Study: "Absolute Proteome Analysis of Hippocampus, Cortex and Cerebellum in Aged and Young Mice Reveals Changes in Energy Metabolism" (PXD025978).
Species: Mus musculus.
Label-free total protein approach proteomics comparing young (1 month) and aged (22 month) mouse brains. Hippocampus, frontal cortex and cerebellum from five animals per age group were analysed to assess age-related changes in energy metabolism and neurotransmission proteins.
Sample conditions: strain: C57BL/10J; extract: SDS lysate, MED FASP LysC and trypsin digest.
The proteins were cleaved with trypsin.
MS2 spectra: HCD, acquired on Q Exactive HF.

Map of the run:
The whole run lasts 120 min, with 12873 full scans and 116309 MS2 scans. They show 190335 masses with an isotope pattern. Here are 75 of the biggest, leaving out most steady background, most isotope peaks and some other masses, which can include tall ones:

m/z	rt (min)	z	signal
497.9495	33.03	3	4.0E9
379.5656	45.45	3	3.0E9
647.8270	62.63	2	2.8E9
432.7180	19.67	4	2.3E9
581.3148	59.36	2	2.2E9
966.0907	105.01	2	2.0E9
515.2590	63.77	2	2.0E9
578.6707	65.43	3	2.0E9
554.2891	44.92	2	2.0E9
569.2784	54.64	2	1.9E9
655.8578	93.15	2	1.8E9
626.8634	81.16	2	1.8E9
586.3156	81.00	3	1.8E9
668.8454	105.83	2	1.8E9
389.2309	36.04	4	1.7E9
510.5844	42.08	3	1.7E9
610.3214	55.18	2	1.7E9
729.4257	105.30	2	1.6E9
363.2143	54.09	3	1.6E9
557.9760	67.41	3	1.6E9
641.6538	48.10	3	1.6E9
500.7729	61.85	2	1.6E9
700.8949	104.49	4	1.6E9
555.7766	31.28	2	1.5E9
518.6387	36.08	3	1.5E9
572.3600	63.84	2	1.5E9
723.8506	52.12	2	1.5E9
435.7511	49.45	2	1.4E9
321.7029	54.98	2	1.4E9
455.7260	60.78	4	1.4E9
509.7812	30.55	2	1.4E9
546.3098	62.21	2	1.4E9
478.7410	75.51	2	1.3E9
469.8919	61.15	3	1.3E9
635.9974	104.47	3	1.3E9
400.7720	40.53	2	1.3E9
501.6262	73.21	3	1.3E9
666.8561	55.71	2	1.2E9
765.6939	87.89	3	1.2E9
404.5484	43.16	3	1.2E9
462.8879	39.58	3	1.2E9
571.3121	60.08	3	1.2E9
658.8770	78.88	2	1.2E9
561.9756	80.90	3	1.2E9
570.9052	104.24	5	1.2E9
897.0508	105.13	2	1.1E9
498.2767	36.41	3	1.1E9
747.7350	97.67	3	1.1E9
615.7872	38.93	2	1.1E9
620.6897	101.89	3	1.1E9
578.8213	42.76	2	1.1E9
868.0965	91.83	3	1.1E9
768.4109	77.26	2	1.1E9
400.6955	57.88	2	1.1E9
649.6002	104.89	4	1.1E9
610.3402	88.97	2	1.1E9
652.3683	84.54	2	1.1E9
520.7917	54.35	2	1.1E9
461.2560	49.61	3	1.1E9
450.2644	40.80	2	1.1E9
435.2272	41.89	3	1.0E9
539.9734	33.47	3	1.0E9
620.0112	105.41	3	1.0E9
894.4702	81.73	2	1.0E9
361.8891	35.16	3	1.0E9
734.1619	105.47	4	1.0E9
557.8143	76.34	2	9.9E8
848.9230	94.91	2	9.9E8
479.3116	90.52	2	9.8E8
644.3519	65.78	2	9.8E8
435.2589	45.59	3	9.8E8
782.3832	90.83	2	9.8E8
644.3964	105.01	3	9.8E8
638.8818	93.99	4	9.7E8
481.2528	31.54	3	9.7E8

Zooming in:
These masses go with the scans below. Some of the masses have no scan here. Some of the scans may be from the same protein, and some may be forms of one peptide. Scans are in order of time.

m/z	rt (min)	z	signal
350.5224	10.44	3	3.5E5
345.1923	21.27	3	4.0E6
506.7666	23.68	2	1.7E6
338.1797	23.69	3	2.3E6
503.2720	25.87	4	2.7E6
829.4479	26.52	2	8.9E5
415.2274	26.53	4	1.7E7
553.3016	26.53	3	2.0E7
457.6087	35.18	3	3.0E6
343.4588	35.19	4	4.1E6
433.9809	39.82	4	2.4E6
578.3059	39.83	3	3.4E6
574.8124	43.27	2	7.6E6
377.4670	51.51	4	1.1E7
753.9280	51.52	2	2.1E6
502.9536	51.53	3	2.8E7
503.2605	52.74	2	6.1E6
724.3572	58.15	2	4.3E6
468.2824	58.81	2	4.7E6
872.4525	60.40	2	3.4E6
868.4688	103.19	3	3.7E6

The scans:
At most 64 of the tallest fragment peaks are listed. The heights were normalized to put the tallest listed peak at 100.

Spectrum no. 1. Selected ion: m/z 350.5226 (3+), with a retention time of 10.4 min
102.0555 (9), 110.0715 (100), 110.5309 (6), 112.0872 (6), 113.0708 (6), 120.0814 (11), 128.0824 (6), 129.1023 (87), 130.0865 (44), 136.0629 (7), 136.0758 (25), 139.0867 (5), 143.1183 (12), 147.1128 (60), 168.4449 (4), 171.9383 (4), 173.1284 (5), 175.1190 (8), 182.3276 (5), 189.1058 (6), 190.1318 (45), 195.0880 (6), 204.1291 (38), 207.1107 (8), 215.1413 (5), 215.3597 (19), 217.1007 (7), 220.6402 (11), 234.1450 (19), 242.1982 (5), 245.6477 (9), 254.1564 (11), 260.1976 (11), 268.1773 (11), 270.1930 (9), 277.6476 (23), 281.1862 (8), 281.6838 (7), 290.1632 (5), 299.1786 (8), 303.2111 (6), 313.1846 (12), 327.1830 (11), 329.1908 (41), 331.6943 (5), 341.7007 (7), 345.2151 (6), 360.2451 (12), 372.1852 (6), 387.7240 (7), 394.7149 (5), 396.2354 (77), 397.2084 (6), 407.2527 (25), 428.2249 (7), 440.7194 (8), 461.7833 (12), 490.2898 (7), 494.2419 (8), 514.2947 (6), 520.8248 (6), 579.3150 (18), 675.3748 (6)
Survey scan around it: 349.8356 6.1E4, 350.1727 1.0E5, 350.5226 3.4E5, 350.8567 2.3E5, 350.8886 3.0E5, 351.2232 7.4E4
Leading candidate: RIHM(+15.99)VYSK
Posterior probability: 0.95
Could also be: nothing close
Fragment annotation:
immonium H: 110.0715
immonium R-NH3: 112.0872
y1-H2O: 129.1023
y1-NH3: 130.0865
immonium Y: 136.0758
y1: 147.1128
b3^2+: 204.1291
y2: 234.1450
a2: 242.1982
b2: 270.1930
b4^2+: 277.6476
b5^2+: 327.1830
p-CH4SO^3+: 329.1908
y3: 397.2084
b3: 407.2527
b4-CH4SO: 490.2898
y5-CH4SO: 579.3150

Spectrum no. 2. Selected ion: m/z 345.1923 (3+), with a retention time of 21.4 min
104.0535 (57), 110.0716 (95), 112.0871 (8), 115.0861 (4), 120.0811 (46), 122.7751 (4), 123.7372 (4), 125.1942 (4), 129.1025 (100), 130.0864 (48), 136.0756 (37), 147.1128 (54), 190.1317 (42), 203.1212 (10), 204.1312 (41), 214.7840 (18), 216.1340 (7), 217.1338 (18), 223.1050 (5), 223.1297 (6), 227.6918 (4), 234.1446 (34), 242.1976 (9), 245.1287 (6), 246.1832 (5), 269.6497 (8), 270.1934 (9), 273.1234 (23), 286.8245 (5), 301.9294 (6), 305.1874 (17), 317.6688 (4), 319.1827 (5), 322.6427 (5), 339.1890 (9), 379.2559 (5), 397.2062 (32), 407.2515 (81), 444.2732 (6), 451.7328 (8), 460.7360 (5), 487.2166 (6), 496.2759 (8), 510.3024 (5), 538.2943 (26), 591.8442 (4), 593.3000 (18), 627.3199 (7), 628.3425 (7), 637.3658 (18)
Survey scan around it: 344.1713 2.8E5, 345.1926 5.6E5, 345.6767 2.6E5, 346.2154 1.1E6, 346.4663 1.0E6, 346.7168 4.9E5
Compared with scan 1, the neutral mass is about 15.99 Da lighter. The peaks in common include scan 1's b2, b3, b3^2+, y1, y2 and y3. Moved by the same mass, divided by the ion's charge: scan 1's b4^2+ to 269.6497, b5^2+ to 319.1827.
Leading candidate: RIHMVYSK
Posterior probability: 0.99
Could also be: nothing close
Fragment annotation:
immonium M: 104.0535
immonium H: 110.0716
immonium R-NH3: 112.0871
y1-H2O: 129.1025
y1-NH3: 130.0864
immonium Y: 136.0756
y1: 147.1128
b3^2+: 204.1312
y2-H2O: 216.1340
y2: 234.1446
a2: 242.1976
b4^2+: 269.6497
b2: 270.1934
b5^2+: 319.1827
p-H2O^3+: 339.1890
a3: 379.2559
y3: 397.2062
b3: 407.2515
y4: 496.2759
b4: 538.2943
y5: 627.3199
b5: 637.3658

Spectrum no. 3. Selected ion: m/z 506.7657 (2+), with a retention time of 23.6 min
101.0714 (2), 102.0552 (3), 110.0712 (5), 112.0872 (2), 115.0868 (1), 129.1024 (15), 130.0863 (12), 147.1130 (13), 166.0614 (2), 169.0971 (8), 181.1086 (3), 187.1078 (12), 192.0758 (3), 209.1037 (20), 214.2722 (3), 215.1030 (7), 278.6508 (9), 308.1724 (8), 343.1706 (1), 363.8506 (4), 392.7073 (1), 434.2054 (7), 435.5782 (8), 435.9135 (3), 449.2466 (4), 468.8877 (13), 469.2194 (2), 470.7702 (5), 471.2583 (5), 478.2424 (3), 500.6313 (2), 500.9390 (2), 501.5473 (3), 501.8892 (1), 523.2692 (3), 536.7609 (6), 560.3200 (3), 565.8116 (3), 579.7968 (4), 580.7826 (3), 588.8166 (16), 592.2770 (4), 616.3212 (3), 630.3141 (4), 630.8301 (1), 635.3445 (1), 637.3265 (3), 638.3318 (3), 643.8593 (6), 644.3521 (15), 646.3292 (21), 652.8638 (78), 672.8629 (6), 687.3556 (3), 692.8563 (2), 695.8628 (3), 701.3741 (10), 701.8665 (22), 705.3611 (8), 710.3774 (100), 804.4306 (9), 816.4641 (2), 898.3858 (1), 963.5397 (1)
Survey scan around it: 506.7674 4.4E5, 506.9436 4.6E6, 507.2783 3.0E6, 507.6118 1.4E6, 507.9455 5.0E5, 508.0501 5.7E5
Leading candidate: AHVIGTPCSK
Posterior probability: 0.99
Could also be: nothing close
Fragment annotation:
immonium H: 110.0712
y1-H2O: 129.1024
y1-NH3: 130.0863
y1: 147.1130
a2: 181.1086
b2: 209.1037
b3: 308.1724
y4: 434.2054
y6: 592.2770
y7-H2O: 687.3556
y7: 705.3611
y8: 804.4306

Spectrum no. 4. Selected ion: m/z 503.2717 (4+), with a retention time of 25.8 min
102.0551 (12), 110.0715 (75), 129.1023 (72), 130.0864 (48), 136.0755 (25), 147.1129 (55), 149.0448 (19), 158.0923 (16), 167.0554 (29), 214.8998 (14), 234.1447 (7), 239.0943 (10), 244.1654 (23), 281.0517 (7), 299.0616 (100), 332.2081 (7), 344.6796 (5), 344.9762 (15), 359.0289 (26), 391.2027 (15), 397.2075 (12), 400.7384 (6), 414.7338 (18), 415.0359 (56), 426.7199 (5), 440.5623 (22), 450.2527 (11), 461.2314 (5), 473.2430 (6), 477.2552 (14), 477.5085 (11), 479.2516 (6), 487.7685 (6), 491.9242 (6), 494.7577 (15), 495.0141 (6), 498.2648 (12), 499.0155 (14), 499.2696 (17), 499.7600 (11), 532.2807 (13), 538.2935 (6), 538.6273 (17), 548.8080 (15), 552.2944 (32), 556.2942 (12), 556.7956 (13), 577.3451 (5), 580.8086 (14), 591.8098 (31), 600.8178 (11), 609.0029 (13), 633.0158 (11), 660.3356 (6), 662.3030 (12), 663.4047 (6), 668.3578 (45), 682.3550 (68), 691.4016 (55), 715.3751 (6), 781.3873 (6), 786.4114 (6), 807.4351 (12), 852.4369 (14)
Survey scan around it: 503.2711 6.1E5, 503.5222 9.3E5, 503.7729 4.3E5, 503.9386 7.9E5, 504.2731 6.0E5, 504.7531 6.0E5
Leading candidate: NAIRVHHALATRASDYSK
Posterior probability: 0.90
Could also be: nothing close
Fragment annotation:
immonium H: 110.0715
y1-H2O: 129.1023
y1-NH3: 130.0864
immonium Y: 136.0755
y1: 147.1129
a2: 158.0923
y2: 234.1447
y3: 397.2075
b7^2+: 414.7338
y12^3+: 440.5623
b8^2+: 450.2527
p-NH3^4+: 499.0155
p-NH3^4+ isotope: 499.2696
b15^3+: 538.6273
y10^2+: 556.2942
y10^2+ isotope: 556.7956
y11^2+: 591.8098
y16^3+: 609.0029
y12^2+: 660.3356
a6: 663.4047
b6: 691.4016
b15^2+: 807.4351

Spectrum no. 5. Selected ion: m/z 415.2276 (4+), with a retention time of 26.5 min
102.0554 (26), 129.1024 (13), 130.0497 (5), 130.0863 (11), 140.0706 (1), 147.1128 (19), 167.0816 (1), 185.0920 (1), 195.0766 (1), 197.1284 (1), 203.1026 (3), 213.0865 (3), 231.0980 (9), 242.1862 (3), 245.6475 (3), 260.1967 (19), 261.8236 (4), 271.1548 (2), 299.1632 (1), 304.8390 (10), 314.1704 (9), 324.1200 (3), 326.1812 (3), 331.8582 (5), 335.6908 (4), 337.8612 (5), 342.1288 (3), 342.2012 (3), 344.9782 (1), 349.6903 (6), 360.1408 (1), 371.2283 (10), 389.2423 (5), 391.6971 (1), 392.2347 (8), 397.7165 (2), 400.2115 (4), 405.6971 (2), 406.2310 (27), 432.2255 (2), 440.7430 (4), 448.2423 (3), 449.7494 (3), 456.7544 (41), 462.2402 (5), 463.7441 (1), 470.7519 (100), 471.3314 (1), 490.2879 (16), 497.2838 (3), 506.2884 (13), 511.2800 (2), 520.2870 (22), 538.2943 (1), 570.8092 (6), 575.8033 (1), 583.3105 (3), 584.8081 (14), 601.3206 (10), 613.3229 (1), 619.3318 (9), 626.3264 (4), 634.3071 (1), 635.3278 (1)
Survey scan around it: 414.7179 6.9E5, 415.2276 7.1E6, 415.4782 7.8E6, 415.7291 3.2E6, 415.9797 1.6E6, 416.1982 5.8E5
Leading candidate: IERRQQEVETELK
Posterior probability: 0.99
Could also be: nothing close
Fragment annotation:
immonium E: 102.0554
y1-H2O: 129.1024
y1-NH3: 130.0863
y1: 147.1128
internal-ET-CO: 203.1026
internal-ET-H2O: 213.0865
internal-ET: 231.0980
y2-H2O: 242.1862
y4^2+: 245.6475
y2: 260.1967
b6^3+: 271.1548
b7^3+: 314.1704
internal-ETE-H2O: 342.1288
b5^2+: 342.2012
internal-ETE: 360.1408
y3-H2O: 371.2283
y3: 389.2423
b6-NH3^2+: 397.7165
b6^2+: 406.2310
b7-NH3^2+: 462.2402
b7^2+: 470.7519
y4: 490.2879
b8-H2O^2+: 511.2800
b8^2+: 520.2870
b9-H2O^2+: 575.8033
b9^2+: 584.8081
y5-H2O: 601.3206
y5: 619.3318
b10-H2O^2+: 626.3264
b10^2+: 635.3278

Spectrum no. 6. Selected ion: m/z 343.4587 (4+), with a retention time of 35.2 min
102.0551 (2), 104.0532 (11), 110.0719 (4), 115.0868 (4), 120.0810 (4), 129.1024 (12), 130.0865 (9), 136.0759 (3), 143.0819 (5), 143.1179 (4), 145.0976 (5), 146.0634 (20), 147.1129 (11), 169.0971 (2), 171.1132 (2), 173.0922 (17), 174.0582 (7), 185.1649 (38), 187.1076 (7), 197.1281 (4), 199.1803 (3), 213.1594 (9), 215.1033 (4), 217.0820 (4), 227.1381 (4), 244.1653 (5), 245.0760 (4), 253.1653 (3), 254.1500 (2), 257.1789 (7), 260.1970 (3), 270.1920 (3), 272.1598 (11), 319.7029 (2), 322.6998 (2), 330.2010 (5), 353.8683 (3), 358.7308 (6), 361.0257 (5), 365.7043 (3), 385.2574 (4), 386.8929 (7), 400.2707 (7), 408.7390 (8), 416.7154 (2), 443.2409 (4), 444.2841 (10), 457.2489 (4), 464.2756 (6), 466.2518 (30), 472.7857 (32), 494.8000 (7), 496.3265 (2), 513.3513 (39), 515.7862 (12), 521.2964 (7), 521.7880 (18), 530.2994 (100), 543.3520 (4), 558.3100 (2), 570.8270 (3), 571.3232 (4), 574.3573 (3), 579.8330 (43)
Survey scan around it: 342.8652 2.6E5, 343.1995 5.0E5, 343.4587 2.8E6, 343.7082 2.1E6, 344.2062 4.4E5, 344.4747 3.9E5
Leading candidate: VLVDVERGRTVK
Posterior probability: 0.90
Could also be: nothing close
Fragment annotation:
immonium E: 102.0551
y1-H2O: 129.1024
y1-NH3: 130.0865
y1: 147.1129
a2: 185.1649
internal-VD-CO: 187.1076
b2: 213.1594
internal-VD: 215.1033
y3-NH3: 330.2010
y9^3+: 353.8683
y6^2+: 358.7308
y10^3+: 386.8929
y8-NH3^2+: 464.2756
y8^2+: 472.7857
y9-H2O^2+: 521.2964
y9-NH3^2+: 521.7880
y9^2+: 530.2994
y10-H2O^2+: 570.8270
y10-NH3^2+: 571.3232
y10^2+: 579.8330

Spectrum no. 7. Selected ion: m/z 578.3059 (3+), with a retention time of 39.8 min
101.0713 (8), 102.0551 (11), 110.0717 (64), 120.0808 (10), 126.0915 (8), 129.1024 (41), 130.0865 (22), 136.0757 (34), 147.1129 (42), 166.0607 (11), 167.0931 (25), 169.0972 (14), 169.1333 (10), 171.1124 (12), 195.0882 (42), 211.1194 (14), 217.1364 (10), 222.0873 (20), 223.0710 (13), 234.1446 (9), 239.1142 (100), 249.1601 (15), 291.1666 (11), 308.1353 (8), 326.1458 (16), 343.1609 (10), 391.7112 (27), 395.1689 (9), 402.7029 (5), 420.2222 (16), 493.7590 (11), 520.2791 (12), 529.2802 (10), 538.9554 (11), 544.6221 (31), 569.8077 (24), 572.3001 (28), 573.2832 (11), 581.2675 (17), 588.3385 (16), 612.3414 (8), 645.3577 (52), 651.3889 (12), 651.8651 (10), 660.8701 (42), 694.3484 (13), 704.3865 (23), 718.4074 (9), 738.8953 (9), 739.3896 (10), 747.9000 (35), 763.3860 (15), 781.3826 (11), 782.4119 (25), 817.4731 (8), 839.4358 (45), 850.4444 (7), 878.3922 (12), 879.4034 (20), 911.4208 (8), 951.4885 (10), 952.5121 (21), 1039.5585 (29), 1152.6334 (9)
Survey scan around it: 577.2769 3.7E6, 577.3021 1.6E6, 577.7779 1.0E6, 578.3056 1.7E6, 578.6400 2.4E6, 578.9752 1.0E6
Leading candidate: THSSPALSLGHGPVTGSK
Posterior probability: 0.99
Could also be: nothing close
Fragment annotation:
immonium H: 110.0717
y1-H2O: 129.1024
y1-NH3: 130.0865
y1: 147.1129
internal-GH-CO: 167.0931
internal-PA: 169.0972
internal-LG: 171.1124
internal-GH: 195.0882
a2: 211.1194
y2: 234.1446
b2: 239.1142
y3: 291.1666
b3-H2O: 308.1353
b3: 326.1458
internal-SSPA: 343.1609
y8^2+: 391.7112
b4-H2O: 395.1689
y9^2+: 420.2222
y11^2+: 520.2791
y17^3+: 544.6221
p-H2O^3+: 572.3001
b12^2+: 573.2832
b6: 581.2675
y6: 588.3385
y13^2+: 612.3414
y7: 645.3577
y14-H2O^2+: 651.8651
y14^2+: 660.8701
b7: 694.3484
y15^2+: 704.3865
y16-H2O^2+: 738.8953
y16-NH3^2+: 739.3896
y16^2+: 747.9000
b8: 781.3826
y8: 782.4119
y9: 839.4358
b10: 951.4885
y10: 952.5121
y11: 1039.5585
y12: 1152.6334

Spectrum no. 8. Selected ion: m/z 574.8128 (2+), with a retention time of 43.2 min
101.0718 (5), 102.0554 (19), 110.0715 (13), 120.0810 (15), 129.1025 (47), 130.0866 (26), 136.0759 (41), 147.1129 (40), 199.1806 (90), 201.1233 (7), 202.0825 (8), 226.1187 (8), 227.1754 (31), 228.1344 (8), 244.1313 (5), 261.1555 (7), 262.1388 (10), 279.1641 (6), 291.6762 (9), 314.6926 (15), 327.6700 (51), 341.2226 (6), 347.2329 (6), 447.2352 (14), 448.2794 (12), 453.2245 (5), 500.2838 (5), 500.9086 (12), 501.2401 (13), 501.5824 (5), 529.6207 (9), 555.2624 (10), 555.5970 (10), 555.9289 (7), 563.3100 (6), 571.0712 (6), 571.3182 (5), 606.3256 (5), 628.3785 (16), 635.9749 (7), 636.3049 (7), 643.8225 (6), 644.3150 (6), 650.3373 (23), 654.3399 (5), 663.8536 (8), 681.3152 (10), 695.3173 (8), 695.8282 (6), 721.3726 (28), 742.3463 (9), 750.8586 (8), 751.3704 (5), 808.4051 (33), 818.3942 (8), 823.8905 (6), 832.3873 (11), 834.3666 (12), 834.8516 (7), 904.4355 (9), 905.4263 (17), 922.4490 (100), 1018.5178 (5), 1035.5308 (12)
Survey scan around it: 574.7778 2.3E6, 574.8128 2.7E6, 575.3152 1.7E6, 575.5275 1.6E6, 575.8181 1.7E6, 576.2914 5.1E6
Leading candidate: LLNSASDTSLK
Posterior probability: 0.99
Could also be: nothing close
Fragment annotation:
y1-H2O: 129.1025
y1-NH3: 130.0866
y1: 147.1129
a2: 199.1806
internal-SL: 201.1233
internal-NS: 202.0825
b2: 227.1754
internal-LN: 228.1344
b3: 341.2226
y3: 347.2329
y4: 448.2794
y5: 563.3100
y6: 650.3373
y7: 721.3726
y8: 808.4051
y9-H2O: 904.4355
y9-NH3: 905.4263
y9: 922.4490
y10-NH3: 1018.5178
y10: 1035.5308

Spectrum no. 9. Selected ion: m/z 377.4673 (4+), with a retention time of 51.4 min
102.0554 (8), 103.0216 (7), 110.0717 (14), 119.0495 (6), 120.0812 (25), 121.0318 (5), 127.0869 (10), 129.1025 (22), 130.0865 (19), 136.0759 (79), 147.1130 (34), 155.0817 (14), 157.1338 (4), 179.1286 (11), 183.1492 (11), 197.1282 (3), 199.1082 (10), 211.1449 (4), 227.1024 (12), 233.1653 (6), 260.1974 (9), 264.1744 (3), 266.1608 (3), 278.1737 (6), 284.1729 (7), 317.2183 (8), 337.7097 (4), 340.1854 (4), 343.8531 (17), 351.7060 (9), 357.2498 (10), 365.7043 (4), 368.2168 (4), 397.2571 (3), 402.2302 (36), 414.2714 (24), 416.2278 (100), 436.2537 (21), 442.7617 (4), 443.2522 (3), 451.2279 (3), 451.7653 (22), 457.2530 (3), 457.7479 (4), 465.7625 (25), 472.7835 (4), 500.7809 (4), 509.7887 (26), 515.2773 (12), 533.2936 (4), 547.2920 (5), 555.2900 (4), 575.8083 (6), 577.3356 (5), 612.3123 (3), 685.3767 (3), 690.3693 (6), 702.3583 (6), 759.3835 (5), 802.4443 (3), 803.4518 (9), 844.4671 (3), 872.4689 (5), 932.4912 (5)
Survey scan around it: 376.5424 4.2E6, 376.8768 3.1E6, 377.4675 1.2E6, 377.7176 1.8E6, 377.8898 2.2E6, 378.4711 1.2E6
Leading candidate: LRREFEVYGPIK
Posterior probability: 0.99
Could also be: nothing close
Fragment annotation:
immonium E: 102.0554
immonium F: 120.0812
b2-NH3^2+: 127.0869
y1-H2O: 129.1025
y1-NH3: 130.0865
immonium Y: 136.0759
y1: 147.1130
internal-GP: 155.0817
y3^2+: 179.1286
internal-PI-CO: 183.1492
internal-PI: 211.1449
y2: 260.1974
b4^2+: 278.1737
b5^2+: 351.7060
y3: 357.2498
y4: 414.2714
b6^2+: 416.2278
b7-NH3^2+: 457.2530
b7^2+: 465.7625
b8^2+: 547.2920
b9^2+: 575.8083
y5: 577.3356
b5-NH3: 685.3767

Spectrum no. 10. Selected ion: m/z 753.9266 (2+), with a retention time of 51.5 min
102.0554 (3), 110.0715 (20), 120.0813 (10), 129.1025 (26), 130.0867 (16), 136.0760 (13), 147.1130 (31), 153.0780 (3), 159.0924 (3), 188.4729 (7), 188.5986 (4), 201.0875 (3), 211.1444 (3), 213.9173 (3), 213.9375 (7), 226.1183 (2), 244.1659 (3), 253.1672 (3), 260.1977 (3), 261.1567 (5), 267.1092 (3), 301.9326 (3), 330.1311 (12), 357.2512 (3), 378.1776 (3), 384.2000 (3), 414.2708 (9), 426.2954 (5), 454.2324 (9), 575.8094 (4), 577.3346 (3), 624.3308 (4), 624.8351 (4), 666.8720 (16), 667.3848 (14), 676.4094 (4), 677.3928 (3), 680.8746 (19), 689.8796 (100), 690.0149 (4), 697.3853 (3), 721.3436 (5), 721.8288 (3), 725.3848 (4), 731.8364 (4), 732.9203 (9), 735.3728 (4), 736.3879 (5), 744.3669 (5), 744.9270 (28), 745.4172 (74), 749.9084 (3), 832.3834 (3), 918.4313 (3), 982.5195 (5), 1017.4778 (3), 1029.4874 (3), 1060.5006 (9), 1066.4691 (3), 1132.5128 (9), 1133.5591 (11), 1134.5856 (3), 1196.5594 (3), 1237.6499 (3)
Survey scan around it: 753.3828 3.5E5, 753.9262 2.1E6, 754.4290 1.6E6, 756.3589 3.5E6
Same neutral mass as scan 9, at another charge and at about the same time. Shared peaks include scan 9's b9^2+, y1, y2, y3, y4 and y5.
Leading candidate: LRREFEVYGPIK
Posterior probability: 0.99
Could also be: nothing close
Fragment annotation:
immonium E: 102.0554
immonium F: 120.0813
y1-H2O: 129.1025
y1-NH3: 130.0867
immonium Y: 136.0760
y1: 147.1130
internal-PI: 211.1444
b2-NH3: 253.1672
y2: 260.1977
y3: 357.2512
y4: 414.2708
b3: 426.2954
b9^2+: 575.8094
y5: 577.3346
b10^2+: 624.3308
b10^2+ isotope: 624.8351
y6: 676.4094
b11^2+: 680.8746
y11^2+: 697.3853
p-H2O^2+: 744.9270
p-NH3^2+: 745.4172
y10: 1237.6499

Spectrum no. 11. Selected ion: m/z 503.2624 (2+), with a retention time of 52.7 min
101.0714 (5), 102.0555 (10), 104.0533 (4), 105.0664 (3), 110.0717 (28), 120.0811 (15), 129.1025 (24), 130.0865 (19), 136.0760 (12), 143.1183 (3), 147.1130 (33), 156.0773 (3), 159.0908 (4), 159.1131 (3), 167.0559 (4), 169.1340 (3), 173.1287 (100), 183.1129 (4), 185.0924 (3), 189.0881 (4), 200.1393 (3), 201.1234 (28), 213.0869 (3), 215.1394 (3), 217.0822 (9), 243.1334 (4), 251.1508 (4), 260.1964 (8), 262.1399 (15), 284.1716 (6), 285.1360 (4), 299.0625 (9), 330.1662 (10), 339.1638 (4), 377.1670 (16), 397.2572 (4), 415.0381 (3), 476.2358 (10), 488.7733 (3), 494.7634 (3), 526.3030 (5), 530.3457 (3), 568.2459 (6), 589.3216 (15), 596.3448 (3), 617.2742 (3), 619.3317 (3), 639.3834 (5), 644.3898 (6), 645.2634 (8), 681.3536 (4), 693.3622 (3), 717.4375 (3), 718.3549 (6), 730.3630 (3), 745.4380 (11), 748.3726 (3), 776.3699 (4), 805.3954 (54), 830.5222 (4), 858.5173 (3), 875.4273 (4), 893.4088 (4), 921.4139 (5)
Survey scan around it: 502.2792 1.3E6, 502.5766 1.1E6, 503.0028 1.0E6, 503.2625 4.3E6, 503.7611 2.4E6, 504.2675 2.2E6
Leading candidate: SLSELVDDK
Posterior probability: 0.90
Could also be: nothing close
Fragment annotation:
immonium E: 102.0555
y1-H2O: 129.1025
y1-NH3: 130.0865
y1: 147.1130
a2: 173.1287
b2-H2O: 183.1129
internal-SE-CO: 189.0881
b2: 201.1234
internal-EL-CO: 215.1394
internal-SE: 217.0822
internal-EL: 243.1334
y2: 262.1399
internal-LSE: 330.1662
y3: 377.1670
y4: 476.2358
y5: 589.3216
y7: 805.3954

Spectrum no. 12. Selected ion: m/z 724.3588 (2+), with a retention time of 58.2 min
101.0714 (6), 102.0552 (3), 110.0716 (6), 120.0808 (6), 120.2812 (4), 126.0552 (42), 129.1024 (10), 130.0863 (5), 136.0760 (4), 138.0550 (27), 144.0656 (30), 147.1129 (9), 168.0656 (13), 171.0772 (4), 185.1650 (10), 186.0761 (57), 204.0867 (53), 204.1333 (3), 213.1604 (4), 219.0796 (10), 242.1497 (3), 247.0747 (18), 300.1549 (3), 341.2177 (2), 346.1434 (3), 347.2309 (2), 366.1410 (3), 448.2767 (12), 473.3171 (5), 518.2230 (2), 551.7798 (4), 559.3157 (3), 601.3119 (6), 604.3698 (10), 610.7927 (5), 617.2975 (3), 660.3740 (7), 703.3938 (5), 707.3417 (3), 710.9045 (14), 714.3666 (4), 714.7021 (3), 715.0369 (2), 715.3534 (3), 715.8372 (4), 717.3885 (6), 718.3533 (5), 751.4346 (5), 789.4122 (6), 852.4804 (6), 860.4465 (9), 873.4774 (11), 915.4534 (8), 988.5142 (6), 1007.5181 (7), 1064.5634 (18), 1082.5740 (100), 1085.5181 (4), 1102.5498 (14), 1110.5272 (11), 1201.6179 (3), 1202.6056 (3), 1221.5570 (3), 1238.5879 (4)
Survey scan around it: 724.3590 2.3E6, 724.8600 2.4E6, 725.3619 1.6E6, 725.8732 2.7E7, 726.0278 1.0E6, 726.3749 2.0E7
Leading candidate: ETTFGVTLSK, carrying O-linked sugar of composition HexNAc1Hex1 (+365.132 Da) at an undetermined site
Posterior probability: 0.90
Could also be: nothing close
Fragment annotation:
a1: 102.0552
immonium F: 120.0808
y1-H2O: 129.1024
y1-NH3: 130.0863
HexNAc fragment oxonium: 138.0550
HexNAc fragment oxonium: 144.0656
y1: 147.1129
HexNAc-2H2O oxonium: 168.0656
HexNAc-H2O oxonium: 186.0761
HexNAc oxonium: 204.0867
y3: 347.2309
HexHexNAc oxonium: 366.1410
y4: 448.2767
b5-H2O: 518.2230
y6: 604.3698
b6-H2O: 617.2975
y7: 751.4346
y8: 852.4804
Y0: 1082.5740

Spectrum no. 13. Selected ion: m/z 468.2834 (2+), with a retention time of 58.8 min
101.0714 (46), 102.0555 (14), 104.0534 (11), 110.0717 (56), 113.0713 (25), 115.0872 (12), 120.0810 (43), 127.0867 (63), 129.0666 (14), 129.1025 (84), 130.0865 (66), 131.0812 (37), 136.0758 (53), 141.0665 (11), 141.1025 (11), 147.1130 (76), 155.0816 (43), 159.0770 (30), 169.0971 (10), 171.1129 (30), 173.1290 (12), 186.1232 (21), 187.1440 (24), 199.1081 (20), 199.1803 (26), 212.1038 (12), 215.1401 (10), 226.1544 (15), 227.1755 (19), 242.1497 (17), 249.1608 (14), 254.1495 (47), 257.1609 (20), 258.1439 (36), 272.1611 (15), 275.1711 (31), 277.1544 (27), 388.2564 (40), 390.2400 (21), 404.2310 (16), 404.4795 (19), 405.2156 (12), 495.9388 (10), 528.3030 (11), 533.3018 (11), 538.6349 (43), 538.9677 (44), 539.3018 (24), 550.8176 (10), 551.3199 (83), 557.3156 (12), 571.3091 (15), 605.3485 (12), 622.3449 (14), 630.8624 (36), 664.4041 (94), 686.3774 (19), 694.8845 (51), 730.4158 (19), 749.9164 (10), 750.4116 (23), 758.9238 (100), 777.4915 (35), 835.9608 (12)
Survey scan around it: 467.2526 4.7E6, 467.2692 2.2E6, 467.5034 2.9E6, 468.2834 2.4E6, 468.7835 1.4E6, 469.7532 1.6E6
Leading candidate: GTILYLQK
Posterior probability: 0.99
Could also be: nothing close
Fragment annotation:
immonium Q: 101.0714
y1-H2O: 129.1025
y1-NH3: 130.0865
a2: 131.0812
immonium Y: 136.0758
b2-H2O: 141.0665
y1: 147.1130
b2: 159.0770
b3-H2O: 254.1495
y2-H2O: 257.1609
y2-NH3: 258.1439
b3: 272.1611
y2: 275.1711
y3: 388.2564
internal-ILY: 390.2400
internal-YLQ: 405.2156
y4: 551.3199
y5: 664.4041
y6: 777.4915

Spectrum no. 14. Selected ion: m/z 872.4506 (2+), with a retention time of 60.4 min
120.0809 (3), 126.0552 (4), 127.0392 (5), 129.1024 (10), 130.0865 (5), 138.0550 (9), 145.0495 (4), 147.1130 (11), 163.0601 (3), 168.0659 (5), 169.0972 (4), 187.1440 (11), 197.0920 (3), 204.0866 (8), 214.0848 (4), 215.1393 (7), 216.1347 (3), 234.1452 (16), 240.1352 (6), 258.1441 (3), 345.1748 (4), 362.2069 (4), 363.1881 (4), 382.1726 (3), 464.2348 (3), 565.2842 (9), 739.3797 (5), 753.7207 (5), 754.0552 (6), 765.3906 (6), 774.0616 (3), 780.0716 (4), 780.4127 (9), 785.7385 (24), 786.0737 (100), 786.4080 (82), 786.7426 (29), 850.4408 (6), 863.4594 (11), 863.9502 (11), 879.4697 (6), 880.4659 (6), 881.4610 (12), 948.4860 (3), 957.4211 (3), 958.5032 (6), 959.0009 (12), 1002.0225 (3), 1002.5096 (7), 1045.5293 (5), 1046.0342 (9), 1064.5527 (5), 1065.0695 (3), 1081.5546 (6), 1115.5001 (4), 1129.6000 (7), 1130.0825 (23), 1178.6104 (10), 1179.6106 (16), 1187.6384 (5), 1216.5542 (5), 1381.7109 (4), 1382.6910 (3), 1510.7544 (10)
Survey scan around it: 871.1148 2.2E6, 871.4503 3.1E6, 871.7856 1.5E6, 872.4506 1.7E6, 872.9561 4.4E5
Leading candidate: TLFVARVNYDTTESK
Posterior probability: 0.99
Could also be: nothing close
Fragment annotation:
immonium F: 120.0809
y1-H2O: 129.1024
y1-NH3: 130.0865
y1: 147.1130
a2: 187.1440
b2: 215.1393
y2-H2O: 216.1347
y2: 234.1452
y3-H2O: 345.1748
b3: 362.2069
y3: 363.1881
y4: 464.2348
y5: 565.2842
y13^2+: 765.3906
y8: 957.4211
b10: 1179.6106
b12: 1381.7109
y12: 1382.6910
b13: 1510.7544

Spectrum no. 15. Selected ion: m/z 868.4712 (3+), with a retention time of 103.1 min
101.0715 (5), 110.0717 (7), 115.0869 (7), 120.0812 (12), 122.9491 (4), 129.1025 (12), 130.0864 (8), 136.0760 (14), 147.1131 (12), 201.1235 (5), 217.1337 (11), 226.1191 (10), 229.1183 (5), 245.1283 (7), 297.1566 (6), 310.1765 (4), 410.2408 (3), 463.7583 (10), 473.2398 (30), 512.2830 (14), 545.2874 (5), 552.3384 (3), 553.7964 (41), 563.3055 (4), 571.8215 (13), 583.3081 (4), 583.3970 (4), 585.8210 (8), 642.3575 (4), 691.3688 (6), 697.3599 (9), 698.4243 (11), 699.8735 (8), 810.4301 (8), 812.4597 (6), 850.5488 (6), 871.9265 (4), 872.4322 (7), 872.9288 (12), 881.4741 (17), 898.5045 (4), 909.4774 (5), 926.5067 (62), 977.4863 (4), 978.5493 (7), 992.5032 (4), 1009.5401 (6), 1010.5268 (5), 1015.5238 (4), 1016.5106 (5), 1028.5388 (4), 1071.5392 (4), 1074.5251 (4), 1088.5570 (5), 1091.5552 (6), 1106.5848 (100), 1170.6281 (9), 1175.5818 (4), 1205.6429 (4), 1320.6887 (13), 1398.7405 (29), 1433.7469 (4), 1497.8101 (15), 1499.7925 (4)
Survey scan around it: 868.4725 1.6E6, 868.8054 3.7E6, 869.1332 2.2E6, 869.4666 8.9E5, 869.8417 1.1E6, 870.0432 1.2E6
Leading candidate: VTRILDGGNPFLDVPQALNATTYK
Posterior probability: 0.99
Could also be: nothing close
Fragment annotation:
immonium Q: 101.0715
immonium F: 120.0812
y1-H2O: 129.1025
y1-NH3: 130.0864
immonium Y: 136.0760
y1: 147.1131
b2: 201.1235
internal-PF-CO: 217.1337
internal-PQ: 226.1191
internal-LD: 229.1183
internal-PF: 245.1283
internal-PQA: 297.1566
y2: 310.1765
internal-PQAL: 410.2408
b9^2+: 463.7583
internal-PFLD: 473.2398
b10^2+: 512.2830
y10-NH3^2+: 545.2874
y10^2+: 553.7964
y5: 583.3081
b5: 583.3970
b11^2+: 585.8210
b12^2+: 642.3575
b13-NH3^2+: 691.3688
y6: 697.3599
b6: 698.4243
b13^2+: 699.8735
y7: 810.4301
b8: 812.4597
y8: 881.4741
b9-NH3: 909.4774
b9: 926.5067
y9-NH3: 992.5032
y9: 1009.5401
y10: 1106.5848
b11: 1170.6281
y11: 1205.6429
y12: 1320.6887
b13: 1398.7405
y13: 1433.7469
b14: 1497.8101

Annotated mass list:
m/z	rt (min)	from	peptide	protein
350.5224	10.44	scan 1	RIHM(+15.99)VYSK	Snrnp70
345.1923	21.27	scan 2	RIHMVYSK	Snrnp70
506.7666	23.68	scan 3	AHVIGTPCSK	Omg
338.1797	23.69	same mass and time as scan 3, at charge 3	AHVIGTPCSK	Omg
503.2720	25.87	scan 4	NAIRVHHALATRASDYSK	Psd2
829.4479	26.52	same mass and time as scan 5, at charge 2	IERRQQEVETELK	Snrnp70
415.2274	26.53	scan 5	IERRQQEVETELK	Snrnp70
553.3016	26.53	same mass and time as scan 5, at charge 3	IERRQQEVETELK	Snrnp70
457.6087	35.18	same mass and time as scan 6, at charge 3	VLVDVERGRTVK	Snrnp70
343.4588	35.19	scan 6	VLVDVERGRTVK	Snrnp70
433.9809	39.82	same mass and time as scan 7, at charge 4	THSSPALSLGHGPVTGSK	Psd2
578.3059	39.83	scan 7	THSSPALSLGHGPVTGSK	Psd2
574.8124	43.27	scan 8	LLNSASDTSLK	Psd2
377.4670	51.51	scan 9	LRREFEVYGPIK	Snrnp70
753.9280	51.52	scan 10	LRREFEVYGPIK	Snrnp70
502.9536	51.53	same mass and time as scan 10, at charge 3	LRREFEVYGPIK	Snrnp70
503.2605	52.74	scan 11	SLSELVDDK	Psd2
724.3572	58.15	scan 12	ETTFGVTLSK with O-linked sugar of composition HexNAc1Hex1 (+365.132 Da) (unlocalised)	Omg
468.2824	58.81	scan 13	GTILYLQK	Psd2
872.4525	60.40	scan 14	TLFVARVNYDTTESK	Snrnp70
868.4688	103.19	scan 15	VTRILDGGNPFLDVPQALNATTYK	Psd2

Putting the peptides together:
- Scans 1, 2, 5, 6, 9, 10 and 14: 5 peptides of U1 small nuclear ribonucleoprotein 70 kDa (Snrnp70, Q62376). These scans cover residues 75-87, 104-138 and 174-185 of its 448 residues.
- Scans 3 and 12: 2 peptides of Oligodendrocyte-myelin glycoprotein (Omg, Q63912). These scans cover residues 247-256 and 311-320 of its 440 residues.
- Scans 4, 7, 8, 11, 13 and 15: 6 peptides of PH and SEC7 domain-containing protein 2 (Psd2, Q6P1I6). These scans cover residues 266-276, 473-481, 489-512, 545-552, 568-585 and 743-760 of its 770 residues.